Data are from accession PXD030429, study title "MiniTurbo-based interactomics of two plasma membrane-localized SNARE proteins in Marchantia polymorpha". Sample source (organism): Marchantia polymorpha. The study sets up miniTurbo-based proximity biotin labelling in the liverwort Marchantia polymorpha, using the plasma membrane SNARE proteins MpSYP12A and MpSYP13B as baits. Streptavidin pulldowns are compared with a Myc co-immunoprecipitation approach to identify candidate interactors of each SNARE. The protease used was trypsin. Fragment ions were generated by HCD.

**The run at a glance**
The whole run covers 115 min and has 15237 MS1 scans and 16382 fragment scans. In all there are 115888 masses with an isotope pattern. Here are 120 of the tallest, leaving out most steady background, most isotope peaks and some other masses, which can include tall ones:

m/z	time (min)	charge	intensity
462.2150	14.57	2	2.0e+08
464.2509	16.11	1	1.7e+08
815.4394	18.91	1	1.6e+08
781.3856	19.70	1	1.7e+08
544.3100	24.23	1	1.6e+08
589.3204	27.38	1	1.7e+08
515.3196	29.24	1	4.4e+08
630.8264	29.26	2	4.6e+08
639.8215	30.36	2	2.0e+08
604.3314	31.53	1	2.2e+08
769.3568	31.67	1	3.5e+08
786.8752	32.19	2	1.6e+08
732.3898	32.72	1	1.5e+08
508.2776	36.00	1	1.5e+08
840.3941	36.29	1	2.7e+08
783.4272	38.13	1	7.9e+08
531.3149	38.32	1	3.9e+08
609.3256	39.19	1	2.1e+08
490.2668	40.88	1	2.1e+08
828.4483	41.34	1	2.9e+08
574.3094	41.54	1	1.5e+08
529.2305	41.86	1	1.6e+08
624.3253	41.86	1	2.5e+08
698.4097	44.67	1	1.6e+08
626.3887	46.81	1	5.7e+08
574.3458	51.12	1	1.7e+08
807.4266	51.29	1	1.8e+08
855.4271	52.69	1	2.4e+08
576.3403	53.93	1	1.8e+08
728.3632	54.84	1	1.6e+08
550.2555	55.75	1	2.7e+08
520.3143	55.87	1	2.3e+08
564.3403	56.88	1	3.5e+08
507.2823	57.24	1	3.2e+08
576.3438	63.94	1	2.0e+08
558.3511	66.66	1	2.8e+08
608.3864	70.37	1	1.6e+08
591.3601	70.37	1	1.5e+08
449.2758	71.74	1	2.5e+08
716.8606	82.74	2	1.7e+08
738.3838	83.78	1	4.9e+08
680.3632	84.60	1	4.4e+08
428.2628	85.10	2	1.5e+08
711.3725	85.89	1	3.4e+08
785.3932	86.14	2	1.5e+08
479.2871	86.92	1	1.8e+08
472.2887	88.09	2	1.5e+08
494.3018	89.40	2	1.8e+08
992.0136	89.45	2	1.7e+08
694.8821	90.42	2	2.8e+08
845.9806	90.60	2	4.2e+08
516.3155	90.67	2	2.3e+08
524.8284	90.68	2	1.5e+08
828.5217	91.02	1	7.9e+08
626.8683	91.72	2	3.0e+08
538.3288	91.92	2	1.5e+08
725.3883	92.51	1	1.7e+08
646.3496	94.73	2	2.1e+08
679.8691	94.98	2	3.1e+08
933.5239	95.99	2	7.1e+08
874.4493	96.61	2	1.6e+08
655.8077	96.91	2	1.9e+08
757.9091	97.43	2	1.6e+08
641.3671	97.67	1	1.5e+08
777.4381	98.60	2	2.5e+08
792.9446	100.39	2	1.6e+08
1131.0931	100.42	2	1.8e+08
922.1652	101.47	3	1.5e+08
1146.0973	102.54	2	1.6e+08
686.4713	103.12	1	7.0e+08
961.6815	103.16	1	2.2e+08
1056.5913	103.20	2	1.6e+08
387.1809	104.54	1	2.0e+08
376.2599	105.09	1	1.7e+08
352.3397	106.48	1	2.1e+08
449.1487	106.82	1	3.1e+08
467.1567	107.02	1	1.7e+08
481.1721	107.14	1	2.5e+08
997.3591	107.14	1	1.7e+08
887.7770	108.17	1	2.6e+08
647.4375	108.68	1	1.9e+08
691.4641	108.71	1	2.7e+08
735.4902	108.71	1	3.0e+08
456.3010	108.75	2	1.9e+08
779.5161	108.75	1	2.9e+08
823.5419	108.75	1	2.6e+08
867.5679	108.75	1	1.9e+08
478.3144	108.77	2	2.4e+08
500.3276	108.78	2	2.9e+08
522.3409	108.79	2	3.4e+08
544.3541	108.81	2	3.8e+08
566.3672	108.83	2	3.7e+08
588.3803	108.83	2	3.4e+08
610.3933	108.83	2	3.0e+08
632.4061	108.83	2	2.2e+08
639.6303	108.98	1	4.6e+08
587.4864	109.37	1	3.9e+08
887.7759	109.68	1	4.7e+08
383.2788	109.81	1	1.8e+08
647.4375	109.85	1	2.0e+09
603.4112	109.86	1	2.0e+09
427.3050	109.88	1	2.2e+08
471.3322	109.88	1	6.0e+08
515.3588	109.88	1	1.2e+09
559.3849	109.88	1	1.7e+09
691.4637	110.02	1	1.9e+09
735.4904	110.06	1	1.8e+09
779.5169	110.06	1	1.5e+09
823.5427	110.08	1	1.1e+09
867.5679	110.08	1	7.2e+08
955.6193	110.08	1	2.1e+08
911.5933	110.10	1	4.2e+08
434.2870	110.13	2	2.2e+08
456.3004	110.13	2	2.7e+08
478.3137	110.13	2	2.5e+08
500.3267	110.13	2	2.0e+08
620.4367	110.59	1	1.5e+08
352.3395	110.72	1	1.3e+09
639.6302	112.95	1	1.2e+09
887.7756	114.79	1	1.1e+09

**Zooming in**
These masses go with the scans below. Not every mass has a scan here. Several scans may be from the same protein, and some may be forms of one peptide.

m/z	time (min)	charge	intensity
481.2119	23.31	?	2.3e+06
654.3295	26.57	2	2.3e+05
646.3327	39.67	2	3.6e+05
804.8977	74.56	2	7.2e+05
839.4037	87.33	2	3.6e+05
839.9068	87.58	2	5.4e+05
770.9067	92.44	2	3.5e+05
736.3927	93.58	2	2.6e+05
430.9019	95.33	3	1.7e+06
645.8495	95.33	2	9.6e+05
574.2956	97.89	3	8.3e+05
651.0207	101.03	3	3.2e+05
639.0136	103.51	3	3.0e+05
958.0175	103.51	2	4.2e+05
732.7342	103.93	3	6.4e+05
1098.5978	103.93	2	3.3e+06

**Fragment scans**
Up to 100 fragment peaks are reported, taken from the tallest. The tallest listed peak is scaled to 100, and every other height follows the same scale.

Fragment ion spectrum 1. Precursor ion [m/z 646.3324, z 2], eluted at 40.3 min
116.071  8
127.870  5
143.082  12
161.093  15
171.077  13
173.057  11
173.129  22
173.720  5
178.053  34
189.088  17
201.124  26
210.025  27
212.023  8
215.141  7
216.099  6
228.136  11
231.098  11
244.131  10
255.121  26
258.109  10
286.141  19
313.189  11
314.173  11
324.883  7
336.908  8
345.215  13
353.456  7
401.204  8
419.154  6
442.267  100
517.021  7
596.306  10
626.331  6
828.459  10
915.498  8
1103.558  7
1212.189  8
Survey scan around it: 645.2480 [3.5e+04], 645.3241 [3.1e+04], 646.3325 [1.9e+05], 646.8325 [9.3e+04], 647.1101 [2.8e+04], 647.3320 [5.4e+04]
Labelled peaks: 161.093 (a2) | 171.077 (b2-H2O) | 189.088 (b2) | 258.109 (b3-H2O) | 345.215 (y3) | 442.267 (y4) | 828.459 (y8) | 915.498 (y9) | 1103.558 (y11)
Suggested sequence: STSTSGMVVPPTK (0.90)

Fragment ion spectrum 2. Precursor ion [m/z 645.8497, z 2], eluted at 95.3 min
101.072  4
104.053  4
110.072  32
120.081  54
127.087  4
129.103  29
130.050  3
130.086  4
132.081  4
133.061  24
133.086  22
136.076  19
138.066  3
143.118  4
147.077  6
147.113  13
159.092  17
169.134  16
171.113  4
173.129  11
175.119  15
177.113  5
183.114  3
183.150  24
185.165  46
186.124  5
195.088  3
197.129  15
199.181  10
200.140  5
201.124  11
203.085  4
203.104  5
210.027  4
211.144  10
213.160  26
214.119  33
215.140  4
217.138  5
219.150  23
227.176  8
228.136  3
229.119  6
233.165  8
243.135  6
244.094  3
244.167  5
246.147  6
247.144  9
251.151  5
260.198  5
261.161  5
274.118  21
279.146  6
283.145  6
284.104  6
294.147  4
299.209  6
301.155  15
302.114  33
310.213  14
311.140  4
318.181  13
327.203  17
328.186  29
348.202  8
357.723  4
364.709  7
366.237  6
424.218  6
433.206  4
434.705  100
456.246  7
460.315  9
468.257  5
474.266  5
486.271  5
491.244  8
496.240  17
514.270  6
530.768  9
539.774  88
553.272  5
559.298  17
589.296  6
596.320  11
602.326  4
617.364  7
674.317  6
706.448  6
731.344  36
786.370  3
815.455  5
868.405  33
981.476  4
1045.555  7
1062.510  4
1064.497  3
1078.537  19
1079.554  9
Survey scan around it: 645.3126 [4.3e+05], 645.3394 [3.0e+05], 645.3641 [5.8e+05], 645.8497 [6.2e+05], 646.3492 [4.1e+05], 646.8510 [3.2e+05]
Labelled peaks: 110.072 (imm. H) | 175.119 (y1) | 185.165 (a2) | 213.160 (b2) | 310.213 (b3) | 348.202 (internal-PIH) | 434.705 (y8²⁺) | 491.244 (y9²⁺) | 530.768 (y10-H2O²⁺) | 539.774 (y10²⁺) | 559.298 (y5) | 596.320 (y11²⁺) | 674.317 (y6) | 731.344 (y7) | 868.405 (y8) | 981.476 (y9) | 1078.537 (y10)
Suggested sequence: VLPIHGDGNNVR (0.99)

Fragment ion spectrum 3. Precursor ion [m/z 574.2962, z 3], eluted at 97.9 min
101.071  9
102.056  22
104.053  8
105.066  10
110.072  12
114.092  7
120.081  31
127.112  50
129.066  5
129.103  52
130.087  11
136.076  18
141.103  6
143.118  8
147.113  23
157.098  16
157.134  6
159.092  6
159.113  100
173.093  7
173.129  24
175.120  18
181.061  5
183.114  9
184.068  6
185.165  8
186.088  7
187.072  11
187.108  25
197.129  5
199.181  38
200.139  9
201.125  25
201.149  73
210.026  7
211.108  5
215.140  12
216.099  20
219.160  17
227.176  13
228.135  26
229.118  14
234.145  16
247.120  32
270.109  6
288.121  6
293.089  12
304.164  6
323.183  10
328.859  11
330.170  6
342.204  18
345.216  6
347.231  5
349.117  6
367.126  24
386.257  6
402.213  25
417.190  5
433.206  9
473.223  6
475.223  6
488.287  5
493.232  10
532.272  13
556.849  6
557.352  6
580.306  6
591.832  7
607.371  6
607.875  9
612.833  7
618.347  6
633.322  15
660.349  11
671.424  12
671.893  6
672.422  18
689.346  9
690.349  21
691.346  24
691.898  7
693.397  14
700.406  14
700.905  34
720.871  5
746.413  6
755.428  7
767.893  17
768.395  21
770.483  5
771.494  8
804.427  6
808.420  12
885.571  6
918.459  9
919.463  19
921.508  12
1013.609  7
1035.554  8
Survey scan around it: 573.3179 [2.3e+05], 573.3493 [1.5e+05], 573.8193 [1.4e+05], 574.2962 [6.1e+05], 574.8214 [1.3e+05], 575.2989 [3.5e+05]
Labelled peaks: 101.071 (imm. Q) | 102.056 (imm. E) | 104.053 (imm. M) | 129.103 (y1-H2O) | 130.087 (y1-NH3) | 147.113 (y1) | 159.113 (a2) | 187.108 (b2) | 215.140 (y4-NH3²⁺) | 234.145 (y2) | 347.231 (y3) | 618.347 (y6) | 660.349 (y12²⁺) | 767.893 (y14²⁺) | 768.395 (y14²⁺ iso1) | 808.420 (y15-H2O²⁺)
Suggested sequence: SVSQMEELAKGDVLSK (0.90)

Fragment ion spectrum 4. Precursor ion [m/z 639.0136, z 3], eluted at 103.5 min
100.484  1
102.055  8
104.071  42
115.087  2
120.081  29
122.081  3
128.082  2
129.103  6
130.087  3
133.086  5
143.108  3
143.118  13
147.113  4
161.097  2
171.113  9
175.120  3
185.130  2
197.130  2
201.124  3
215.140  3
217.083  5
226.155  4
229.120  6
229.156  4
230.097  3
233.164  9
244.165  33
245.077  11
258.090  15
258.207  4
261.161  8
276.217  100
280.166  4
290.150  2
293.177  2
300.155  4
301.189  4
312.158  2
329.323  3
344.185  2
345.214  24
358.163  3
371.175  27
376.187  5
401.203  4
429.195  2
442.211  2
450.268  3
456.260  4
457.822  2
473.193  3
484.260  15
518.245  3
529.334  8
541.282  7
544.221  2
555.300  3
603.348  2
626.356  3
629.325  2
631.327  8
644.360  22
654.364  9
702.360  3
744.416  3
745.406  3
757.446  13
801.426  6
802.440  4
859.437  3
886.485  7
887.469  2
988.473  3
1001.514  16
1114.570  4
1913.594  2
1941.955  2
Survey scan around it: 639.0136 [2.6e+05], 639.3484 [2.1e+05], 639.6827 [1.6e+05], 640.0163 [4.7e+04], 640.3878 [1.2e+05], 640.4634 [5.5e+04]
Labelled peaks: 102.055 (imm. E) | 120.081 (imm. F) | 129.103 (y1-H2O) | 130.087 (y1-NH3) | 143.118 (a2) | 147.113 (y1) | 171.113 (b2) | 226.155 (y2-H2O) | 244.165 (y2) | 300.155 (internal-IDA) | 345.214 (y3) | 358.163 (internal-IDE) | 371.175 (internal-PC(cam)I) | 376.187 (internal-FID) | 401.203 (internal-DAIT) | 429.195 (internal-EIDA) | 442.211 (internal-APC(cam)I) | 484.260 (internal-PC(cam)II) | 529.334 (y5) | 541.282 (b5) | 626.356 (y6-H2O) | 631.327 (y11²⁺) | 644.360 (y6) | 654.364 (b6) | 744.416 (y13²⁺) | 757.446 (y7) | 801.426 (b7) | 886.485 (y8) | 1001.514 (y9)
Suggested sequence: VAPC(cam)IIFIDEIDAITPK (0.99)

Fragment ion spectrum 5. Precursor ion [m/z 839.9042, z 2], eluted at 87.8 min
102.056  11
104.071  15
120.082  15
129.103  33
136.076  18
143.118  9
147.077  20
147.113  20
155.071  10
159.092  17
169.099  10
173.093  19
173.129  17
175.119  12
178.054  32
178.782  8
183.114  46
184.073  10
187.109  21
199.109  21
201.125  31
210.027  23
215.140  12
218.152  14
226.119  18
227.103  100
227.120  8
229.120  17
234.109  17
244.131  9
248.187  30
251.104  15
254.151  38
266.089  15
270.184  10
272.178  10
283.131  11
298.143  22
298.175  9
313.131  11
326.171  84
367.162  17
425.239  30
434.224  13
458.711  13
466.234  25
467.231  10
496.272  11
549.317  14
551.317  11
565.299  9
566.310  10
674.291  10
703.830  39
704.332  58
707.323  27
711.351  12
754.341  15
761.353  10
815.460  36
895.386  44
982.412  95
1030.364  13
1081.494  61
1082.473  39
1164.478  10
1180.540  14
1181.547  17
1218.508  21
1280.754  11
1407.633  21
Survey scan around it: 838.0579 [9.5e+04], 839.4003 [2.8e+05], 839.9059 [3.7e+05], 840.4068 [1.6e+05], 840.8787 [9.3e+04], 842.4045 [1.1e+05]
Labelled peaks: 102.056 (imm. E) | 129.103 (y1-H2O) | 147.113 (y1) | 173.129 (a2) | 183.114 (b2-H2O) | 201.125 (b2) | 218.152 (y2) | 226.119 (internal-VSG-H2O) | 244.131 (internal-VSG) | 254.151 (b3-H2O) | 298.143 (internal-APE) | 326.171 (internal-PEV) | 425.239 (internal-PEVV) | 434.224 (y4) | 703.830 (y14²⁺) | 704.332 (y14²⁺ iso1) | 707.323 (y7) | 895.386 (y9) | 982.412 (y10) | 1081.494 (y11) | 1180.540 (y12) | 1181.547 (y12 iso1)
Suggested sequence: ISAPEVVSGMSGESEAK as its M+1 isotope (0.99)

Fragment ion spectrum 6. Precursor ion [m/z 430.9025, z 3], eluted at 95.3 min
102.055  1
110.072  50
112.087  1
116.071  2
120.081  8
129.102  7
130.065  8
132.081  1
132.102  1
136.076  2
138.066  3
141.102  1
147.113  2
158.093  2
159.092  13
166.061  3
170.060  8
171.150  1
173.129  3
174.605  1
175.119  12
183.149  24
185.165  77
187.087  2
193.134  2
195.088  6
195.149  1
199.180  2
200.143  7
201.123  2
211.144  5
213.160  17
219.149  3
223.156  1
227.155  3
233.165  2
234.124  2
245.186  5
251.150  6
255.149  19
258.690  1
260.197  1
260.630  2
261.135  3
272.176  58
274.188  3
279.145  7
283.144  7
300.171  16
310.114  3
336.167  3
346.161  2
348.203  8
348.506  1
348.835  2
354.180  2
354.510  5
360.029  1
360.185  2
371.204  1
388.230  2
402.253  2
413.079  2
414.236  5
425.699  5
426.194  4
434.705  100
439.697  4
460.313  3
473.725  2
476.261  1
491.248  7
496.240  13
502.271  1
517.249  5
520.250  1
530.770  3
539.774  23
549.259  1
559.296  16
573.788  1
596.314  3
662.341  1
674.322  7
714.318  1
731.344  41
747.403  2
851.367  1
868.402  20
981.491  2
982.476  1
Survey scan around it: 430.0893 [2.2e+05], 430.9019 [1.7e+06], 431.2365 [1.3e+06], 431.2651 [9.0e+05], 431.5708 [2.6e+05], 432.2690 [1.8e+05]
Same neutral mass as scan 2, at another charge and at about the same time. Recurring here: scan 2's y6, y7, y8, y8²⁺, y9, y9²⁺, y10²⁺ and y11²⁺.
Labelled peaks: 110.072 (imm. H) | 112.087 (imm. R-NH3) | 158.093 (y1-NH3) | 175.119 (y1) | 183.149 (internal-LP-CO) | 185.165 (a2) | 195.088 (internal-HG) | 195.149 (b2-H2O) | 211.144 (internal-LP) | 213.160 (b2) | 223.156 (internal-IH-CO) | 251.150 (internal-IH) | 274.188 (y2) | 310.114 (internal-HGD) | 348.203 (internal-PIH) | 360.185 (y10³⁺) | 371.204 (y3-NH3) | 388.230 (y3) | 425.699 (y8-H2O²⁺) | 426.194 (y8-NH3²⁺) | 434.705 (y8²⁺) | 491.248 (y9²⁺) | 502.271 (y4) | 520.250 (internal-PIHGD) | 530.770 (y10-H2O²⁺) | 539.774 (y10²⁺) | 559.296 (y5) | 596.314 (y11²⁺) | 674.322 (y6) | 714.318 (y7-NH3) | 731.344 (y7) | 868.402 (y8) | 981.491 (y9)
Suggested sequence: VLPIHGDGNNVR (0.99)

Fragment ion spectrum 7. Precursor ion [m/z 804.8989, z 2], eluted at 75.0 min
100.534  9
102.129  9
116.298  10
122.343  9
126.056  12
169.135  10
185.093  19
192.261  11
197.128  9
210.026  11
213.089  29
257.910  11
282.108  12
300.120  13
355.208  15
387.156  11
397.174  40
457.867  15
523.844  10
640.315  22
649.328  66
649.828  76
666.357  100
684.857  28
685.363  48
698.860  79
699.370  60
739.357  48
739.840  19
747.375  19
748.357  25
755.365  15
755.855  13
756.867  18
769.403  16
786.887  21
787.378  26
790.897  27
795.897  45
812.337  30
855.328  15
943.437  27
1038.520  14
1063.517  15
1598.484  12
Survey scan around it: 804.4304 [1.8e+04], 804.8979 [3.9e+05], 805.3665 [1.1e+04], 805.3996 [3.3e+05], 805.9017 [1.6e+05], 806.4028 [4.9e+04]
Labelled peaks: -
Suggested sequence: none found

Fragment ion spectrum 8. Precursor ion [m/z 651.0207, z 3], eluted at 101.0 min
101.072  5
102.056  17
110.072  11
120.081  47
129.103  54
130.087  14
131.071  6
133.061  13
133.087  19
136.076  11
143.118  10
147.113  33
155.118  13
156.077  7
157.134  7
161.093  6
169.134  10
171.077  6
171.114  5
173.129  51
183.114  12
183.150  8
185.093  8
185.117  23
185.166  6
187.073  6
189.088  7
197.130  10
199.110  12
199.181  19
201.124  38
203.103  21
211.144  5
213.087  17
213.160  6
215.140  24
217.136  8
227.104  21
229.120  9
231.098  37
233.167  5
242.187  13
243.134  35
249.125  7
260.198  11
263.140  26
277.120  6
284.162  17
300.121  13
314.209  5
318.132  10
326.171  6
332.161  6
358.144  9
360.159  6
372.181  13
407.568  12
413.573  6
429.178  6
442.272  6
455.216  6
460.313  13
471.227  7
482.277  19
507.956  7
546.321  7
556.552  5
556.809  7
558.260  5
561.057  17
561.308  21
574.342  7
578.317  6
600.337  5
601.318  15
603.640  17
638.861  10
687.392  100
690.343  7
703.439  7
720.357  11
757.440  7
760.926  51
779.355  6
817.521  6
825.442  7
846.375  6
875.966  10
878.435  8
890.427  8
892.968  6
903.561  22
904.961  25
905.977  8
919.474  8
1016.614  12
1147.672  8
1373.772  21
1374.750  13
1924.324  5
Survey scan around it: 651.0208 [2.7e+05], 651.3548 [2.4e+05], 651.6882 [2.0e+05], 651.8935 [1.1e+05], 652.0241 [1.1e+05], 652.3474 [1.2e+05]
Labelled peaks: 102.056 (imm. E) | 120.081 (imm. F) | 129.103 (y1-H2O) | 130.087 (y1-NH3) | 147.113 (y1) | 173.129 (a2) | 183.114 (b2-H2O) | 201.124 (b2) | 242.187 (y2-H2O) | 260.198 (y2) | 284.162 (b3-H2O) | 300.121 (internal-STE-H2O) | 314.209 (internal-LSI) | 318.132 (internal-STE) | 358.144 (internal-PEM) | 460.313 (y4) | 471.227 (internal-PEML) | 558.260 (internal-PEMLS) | 574.342 (y10²⁺) | 638.861 (y11²⁺) | 687.392 (y12²⁺) | 703.439 (y6) | 760.926 (y13²⁺) | 825.442 (y14²⁺) | 875.966 (y15²⁺) | 903.561 (y8) | 919.474 (y16²⁺) | 1147.672 (y10) | 1373.772 (y12)
Suggested sequence: LSTEFPEMLSIKDSLIK (0.99)

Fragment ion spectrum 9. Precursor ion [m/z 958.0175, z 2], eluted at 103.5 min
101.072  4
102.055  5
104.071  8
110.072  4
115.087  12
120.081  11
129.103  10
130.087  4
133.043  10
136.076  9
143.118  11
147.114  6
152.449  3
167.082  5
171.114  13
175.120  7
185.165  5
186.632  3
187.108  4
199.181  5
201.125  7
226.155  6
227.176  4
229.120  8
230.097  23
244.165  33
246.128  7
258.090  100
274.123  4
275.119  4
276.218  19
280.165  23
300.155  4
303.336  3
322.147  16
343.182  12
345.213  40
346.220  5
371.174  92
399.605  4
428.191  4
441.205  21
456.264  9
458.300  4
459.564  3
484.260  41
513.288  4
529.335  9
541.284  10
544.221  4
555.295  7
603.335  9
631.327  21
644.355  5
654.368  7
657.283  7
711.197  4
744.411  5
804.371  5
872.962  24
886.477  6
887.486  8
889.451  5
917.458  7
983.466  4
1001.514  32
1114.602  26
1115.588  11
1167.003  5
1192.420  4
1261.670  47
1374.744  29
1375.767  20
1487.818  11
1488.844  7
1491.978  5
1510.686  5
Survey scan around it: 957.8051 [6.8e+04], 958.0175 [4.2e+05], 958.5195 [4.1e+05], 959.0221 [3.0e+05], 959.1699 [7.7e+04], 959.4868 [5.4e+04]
The same neutral mass as scan 4, in a different charge state and at about the same time. Shared peaks include that scan's y2, y3, y5, y6, y8, y9, y11²⁺ and y13²⁺.
Labelled peaks: 102.055 (imm. E) | 120.081 (imm. F) | 129.103 (y1-H2O) | 130.087 (y1-NH3) | 133.043 (imm. C(cam)) | 143.118 (a2) | 147.114 (y1) | 171.114 (b2) | 226.155 (y2-H2O) | 244.165 (y2) | 300.155 (internal-IDA) | 345.213 (y3) | 371.174 (internal-PC(cam)I) | 428.191 (b4) | 458.300 (y4) | 484.260 (internal-PC(cam)II) | 513.288 (a5) | 529.335 (y5) | 541.284 (b5) | 631.327 (y11²⁺) | 644.355 (y6) | 654.368 (b6) | 744.411 (y13²⁺) | 872.962 (y15²⁺) | 886.477 (y8) | 1001.514 (y9) | 1114.602 (y10) | 1261.670 (y11) | 1374.744 (y12) | 1487.818 (y13)
Suggested sequence: VAPC(cam)IIFIDEIDAITPK (0.99)

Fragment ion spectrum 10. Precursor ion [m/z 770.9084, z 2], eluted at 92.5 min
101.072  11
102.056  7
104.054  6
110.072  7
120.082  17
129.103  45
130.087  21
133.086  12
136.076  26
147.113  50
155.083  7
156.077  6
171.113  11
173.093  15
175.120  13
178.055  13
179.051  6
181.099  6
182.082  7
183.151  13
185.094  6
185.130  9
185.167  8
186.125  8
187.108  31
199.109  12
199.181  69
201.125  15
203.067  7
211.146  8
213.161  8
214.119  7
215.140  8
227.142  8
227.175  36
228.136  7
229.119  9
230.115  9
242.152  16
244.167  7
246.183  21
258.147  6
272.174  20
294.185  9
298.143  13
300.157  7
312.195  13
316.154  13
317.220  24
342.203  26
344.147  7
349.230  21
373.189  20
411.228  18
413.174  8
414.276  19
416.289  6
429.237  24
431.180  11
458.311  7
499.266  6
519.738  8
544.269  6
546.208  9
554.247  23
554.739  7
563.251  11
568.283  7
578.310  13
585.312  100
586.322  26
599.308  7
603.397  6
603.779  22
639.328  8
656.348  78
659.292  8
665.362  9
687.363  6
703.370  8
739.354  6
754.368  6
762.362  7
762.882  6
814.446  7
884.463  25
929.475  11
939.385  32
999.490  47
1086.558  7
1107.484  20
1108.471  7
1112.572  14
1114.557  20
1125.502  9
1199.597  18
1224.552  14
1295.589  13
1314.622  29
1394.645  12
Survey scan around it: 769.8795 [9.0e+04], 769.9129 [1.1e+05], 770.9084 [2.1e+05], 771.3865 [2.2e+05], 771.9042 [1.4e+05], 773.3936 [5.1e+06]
Labelled peaks: 101.072 (imm. Q) | 175.120 (y1) | 199.181 (a2) | 227.175 (b2) | 300.157 (internal-DIA) | 342.203 (b3) | 344.147 (internal-LDD) | 411.228 (b4-H2O) | 429.237 (b4) | 431.180 (internal-DSLD) | 568.283 (y5-NH3) | 585.312 (y5) | 639.328 (b6-H2O) | 656.348 (y6) | 754.368 (b7-H2O) | 884.463 (y8) | 999.490 (y9) | 1112.572 (y10) | 1199.597 (y11) | 1314.622 (y12)
Suggested sequence: LIDSLDDIAPANQR (0.90)

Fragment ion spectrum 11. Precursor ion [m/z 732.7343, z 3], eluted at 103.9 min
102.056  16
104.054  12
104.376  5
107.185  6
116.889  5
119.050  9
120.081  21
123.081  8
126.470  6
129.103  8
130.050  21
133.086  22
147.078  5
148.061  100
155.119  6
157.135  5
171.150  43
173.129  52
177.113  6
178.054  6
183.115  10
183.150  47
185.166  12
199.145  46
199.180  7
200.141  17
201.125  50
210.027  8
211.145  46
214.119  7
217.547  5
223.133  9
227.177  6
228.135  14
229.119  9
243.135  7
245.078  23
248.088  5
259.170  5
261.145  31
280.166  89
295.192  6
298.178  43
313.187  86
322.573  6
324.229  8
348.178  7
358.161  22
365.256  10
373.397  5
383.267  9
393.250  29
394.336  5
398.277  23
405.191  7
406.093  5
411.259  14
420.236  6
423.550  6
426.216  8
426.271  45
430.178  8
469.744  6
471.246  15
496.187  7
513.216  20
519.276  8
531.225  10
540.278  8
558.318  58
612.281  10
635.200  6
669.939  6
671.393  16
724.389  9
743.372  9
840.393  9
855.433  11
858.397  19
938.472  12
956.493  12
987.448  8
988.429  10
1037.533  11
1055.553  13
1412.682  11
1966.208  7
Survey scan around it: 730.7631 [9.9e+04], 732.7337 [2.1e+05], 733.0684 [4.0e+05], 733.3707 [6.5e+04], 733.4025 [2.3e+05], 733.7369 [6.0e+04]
Labelled peaks: 102.056 (imm. E) | 104.054 (imm. M) | 130.050 (y1-H2O) | 148.061 (y1) | 171.150 (a2) | 199.145 (b2) | 243.135 (y2-H2O) | 261.145 (y2) | 280.166 (internal-PIS-H2O) | 298.178 (internal-PIS) | 313.187 (b3) | 324.229 (internal-LLP) | 348.178 (y3) | 358.161 (internal-LDE) | 398.277 (a4) | 411.259 (internal-LPIS) | 426.271 (b4) | 430.178 (internal-PNSM) | 471.246 (internal-LDEL) | 531.225 (internal-PNSMT) | 558.318 (y5) | 671.393 (y6) | 724.389 (b7) | 855.433 (b8) | 938.472 (b9-H2O) | 956.493 (b9) | 1037.533 (b10-H2O) | 1055.553 (b10) | 1412.682 (b13)
Suggested sequence: VVNIPNSMTVLDELLPISIE (0.99)

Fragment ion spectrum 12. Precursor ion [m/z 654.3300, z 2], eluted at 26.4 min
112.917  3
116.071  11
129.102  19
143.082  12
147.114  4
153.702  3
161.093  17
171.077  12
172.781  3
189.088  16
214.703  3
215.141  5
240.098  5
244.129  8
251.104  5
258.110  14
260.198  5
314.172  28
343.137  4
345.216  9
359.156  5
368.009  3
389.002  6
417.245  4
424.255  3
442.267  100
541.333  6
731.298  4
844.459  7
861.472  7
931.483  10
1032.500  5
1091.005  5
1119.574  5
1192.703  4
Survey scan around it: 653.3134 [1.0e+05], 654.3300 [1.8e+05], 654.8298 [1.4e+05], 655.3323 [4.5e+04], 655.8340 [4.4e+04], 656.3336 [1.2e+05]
Relative to scan 1, this peptide measures about 16.00 Da heavier. Shared peaks include that scan's b2, y3 and y4. Shifted by that mass: that scan's y8 to 844.459, y9 to 931.483, y11 to 1119.574.
Labelled peaks: 129.102 (y1-H2O) | 147.114 (y1) | 161.093 (a2) | 171.077 (b2-H2O) | 189.088 (b2) | 258.110 (b3-H2O) | 345.216 (y3) | 359.156 (b4-H2O) | 424.255 (y4-H2O) | 442.267 (y4) | 541.333 (y5) | 844.459 (y8) | 931.483 (y9) | 1119.574 (y11)
Suggested sequence: STSTSGM(ox)VVPPTK (0.99)

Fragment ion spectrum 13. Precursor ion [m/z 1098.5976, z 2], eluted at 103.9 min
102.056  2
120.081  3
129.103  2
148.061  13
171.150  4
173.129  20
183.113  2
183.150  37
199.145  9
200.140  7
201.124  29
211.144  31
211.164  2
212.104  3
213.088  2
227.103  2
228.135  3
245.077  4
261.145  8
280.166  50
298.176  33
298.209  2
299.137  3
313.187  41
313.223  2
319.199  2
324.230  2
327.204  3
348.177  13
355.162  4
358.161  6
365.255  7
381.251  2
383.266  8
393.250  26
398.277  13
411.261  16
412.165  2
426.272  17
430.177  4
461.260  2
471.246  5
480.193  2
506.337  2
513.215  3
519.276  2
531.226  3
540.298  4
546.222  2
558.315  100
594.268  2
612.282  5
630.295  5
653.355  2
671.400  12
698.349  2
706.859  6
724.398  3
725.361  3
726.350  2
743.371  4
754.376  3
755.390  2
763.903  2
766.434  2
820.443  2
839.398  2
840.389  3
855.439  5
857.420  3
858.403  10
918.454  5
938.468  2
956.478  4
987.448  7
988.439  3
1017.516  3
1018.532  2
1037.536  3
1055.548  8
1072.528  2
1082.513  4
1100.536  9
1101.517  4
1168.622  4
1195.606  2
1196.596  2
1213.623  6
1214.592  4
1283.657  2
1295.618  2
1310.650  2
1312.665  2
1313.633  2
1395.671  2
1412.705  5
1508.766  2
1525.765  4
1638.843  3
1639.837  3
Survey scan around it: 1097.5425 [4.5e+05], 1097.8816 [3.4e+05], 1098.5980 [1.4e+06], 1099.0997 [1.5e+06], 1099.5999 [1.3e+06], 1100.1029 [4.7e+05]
Same neutral mass as scan 11, at another charge and at about the same time. Recurring here: scan 11's b9, b10, b13, y1, y2, y3, y5 and y6.
Labelled peaks: 102.056 (imm. E) | 148.061 (y1) | 171.150 (a2) | 199.145 (b2) | 261.145 (y2) | 280.166 (internal-PIS-H2O) | 298.176 (internal-PIS) | 299.137 (internal-PNS) | 313.187 (b3) | 324.230 (internal-LLP) | 327.204 (internal-VNI) | 348.177 (y3) | 358.161 (internal-LDE) | 398.277 (a4) | 411.261 (internal-LPIS) | 426.272 (b4) | 430.177 (internal-PNSM) | 461.260 (y4) | 471.246 (internal-LDEL) | 531.226 (internal-PNSMT) | 540.298 (y5-H2O) | 558.315 (y5) | 630.295 (internal-PNSMTV) | 671.400 (y6) | 724.398 (b7) | 855.439 (b8) | 938.468 (b9-H2O) | 956.478 (b9) | 1037.536 (b10-H2O) | 1055.548 (b10) | 1168.622 (b11) | 1283.657 (b12) | 1395.671 (b13-NH3) | 1412.705 (b13) | 1508.766 (b14-NH3)
Suggested sequence: VVNIPNSMTVLDELLPISIE (0.99)

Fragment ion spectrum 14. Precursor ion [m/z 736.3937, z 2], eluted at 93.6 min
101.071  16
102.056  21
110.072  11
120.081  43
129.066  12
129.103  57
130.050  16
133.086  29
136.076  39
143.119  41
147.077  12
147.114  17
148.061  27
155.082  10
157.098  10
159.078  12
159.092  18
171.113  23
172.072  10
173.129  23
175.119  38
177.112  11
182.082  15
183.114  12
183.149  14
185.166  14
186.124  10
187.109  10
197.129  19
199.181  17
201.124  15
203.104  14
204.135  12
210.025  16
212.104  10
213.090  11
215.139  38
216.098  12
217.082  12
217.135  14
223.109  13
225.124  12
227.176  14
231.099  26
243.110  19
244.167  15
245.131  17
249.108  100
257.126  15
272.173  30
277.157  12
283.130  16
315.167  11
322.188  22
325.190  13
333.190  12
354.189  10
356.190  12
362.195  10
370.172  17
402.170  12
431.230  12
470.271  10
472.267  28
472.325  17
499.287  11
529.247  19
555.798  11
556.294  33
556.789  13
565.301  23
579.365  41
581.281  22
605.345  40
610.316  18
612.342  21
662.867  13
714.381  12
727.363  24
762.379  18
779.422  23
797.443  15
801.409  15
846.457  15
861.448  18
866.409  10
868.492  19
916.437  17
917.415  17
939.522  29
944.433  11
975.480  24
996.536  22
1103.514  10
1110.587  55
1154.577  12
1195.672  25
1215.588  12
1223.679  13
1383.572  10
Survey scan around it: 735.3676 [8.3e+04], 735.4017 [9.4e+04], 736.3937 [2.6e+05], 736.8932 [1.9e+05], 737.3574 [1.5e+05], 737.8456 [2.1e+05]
Labelled peaks: 102.056 (a1) | 130.050 (y1-H2O) | 148.061 (y1) | 215.139 (a2) | 225.124 (b2-H2O) | 231.099 (y2-H2O) | 243.110 (internal-AGN) | 249.108 (y2) | 362.195 (y3) | 470.271 (b9²⁺) | 555.798 (b11²⁺) | 612.342 (b12²⁺) | 662.867 (b13²⁺) | 797.443 (b7) | 868.492 (b8) | 939.522 (b9) | 996.536 (b10) | 1110.587 (b11) | 1223.679 (b12)
Suggested sequence: ELGRLEVAAGNITE (0.98)

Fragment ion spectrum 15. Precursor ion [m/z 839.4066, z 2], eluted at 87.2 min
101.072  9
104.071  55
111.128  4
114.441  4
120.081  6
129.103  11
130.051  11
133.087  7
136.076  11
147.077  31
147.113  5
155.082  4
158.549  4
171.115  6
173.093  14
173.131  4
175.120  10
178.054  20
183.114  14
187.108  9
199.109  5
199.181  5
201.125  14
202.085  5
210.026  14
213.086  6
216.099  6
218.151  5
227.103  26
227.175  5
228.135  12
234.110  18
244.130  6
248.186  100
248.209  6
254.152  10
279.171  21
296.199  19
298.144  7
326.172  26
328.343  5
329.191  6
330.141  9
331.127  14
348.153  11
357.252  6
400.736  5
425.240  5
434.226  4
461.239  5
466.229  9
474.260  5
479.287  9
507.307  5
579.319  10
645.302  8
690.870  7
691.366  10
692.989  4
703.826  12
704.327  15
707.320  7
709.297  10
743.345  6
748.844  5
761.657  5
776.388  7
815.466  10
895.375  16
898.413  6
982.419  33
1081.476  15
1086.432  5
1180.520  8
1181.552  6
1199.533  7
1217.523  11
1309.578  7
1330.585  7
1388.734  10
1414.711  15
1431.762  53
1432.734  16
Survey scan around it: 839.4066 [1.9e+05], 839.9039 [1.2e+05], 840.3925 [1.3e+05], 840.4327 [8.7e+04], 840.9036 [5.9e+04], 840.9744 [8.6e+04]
Labelled peaks: 129.103 (y1-H2O) | 147.113 (y1) | 173.131 (a2) | 183.114 (b2-H2O) | 201.125 (b2) | 218.151 (y2) | 254.152 (b3-H2O) | 434.226 (y4) | 579.319 (b6-H2O) | 703.826 (y14²⁺) | 704.327 (y14²⁺ iso1) | 707.320 (y7) | 895.375 (y9) | 982.419 (y10) | 1081.476 (y11) | 1309.578 (y13)
Suggested sequence: ISAPEVVSGMSGESEAK (0.99)

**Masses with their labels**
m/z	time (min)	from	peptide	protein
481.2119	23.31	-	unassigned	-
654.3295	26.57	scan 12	STSTSGM(ox)VVPPTK	UDP-glucose 4,6-dehydratase (A0A176W4M3)
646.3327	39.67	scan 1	STSTSGMVVPPTK	UDP-glucose 4,6-dehydratase (A0A176W4M3)
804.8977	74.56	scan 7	unassigned	-
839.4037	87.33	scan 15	ISAPEVVSGMSGESEAK	AAA+ ATPase domain-containing protein (A0A2R6XAZ3)
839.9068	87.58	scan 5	ISAPEVVSGMSGESEAK as its M+1 isotope	AAA+ ATPase domain-containing protein (A0A2R6XAZ3)
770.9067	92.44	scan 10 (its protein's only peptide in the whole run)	LIDSLDDIAPANQR	Uncharacterized protein (A0A176VWE3) (rests on one peptide)
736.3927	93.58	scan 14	ELGRLEVAAGNITE	AAA+ ATPase domain-containing protein (A0A2R6XAZ3)
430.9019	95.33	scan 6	VLPIHGDGNNVR	UDP-glucose 4,6-dehydratase (A0A176W4M3)
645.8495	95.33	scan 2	VLPIHGDGNNVR	UDP-glucose 4,6-dehydratase (A0A176W4M3)
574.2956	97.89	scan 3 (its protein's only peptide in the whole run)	SVSQMEELAKGDVLSK	glycine--tRNA ligase (A0A176VQ75) (rests on one peptide)
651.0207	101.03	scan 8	LSTEFPEMLSIKDSLIK	UDP-glucose 4,6-dehydratase (A0A176W4M3)
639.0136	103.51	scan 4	VAPC(cam)IIFIDEIDAITPK	AAA+ ATPase domain-containing protein (A0A2R6XAZ3)
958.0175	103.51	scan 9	VAPC(cam)IIFIDEIDAITPK	AAA+ ATPase domain-containing protein (A0A2R6XAZ3)
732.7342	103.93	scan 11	VVNIPNSMTVLDELLPISIE	UDP-glucose 4,6-dehydratase (A0A176W4M3)
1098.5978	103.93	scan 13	VVNIPNSMTVLDELLPISIE	UDP-glucose 4,6-dehydratase (A0A176W4M3)

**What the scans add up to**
- Scans 1, 2, 6, 8, 11, 12 and 13: 4 peptides of UDP-glucose 4,6-dehydratase (AXG93_4666s1170, A0A176W4M3). These scans cover residues 217-228, 374-386, 572-591 and 654-670 of its 683 residues.
- Scans 4, 5, 9, 14 and 15: 3 peptides of AAA+ ATPase domain-containing protein (MARPO_0026s0136, A0A2R6XAZ3). These scans cover residues 549-565, 576-592 and 1073-1086 of its 1155 residues.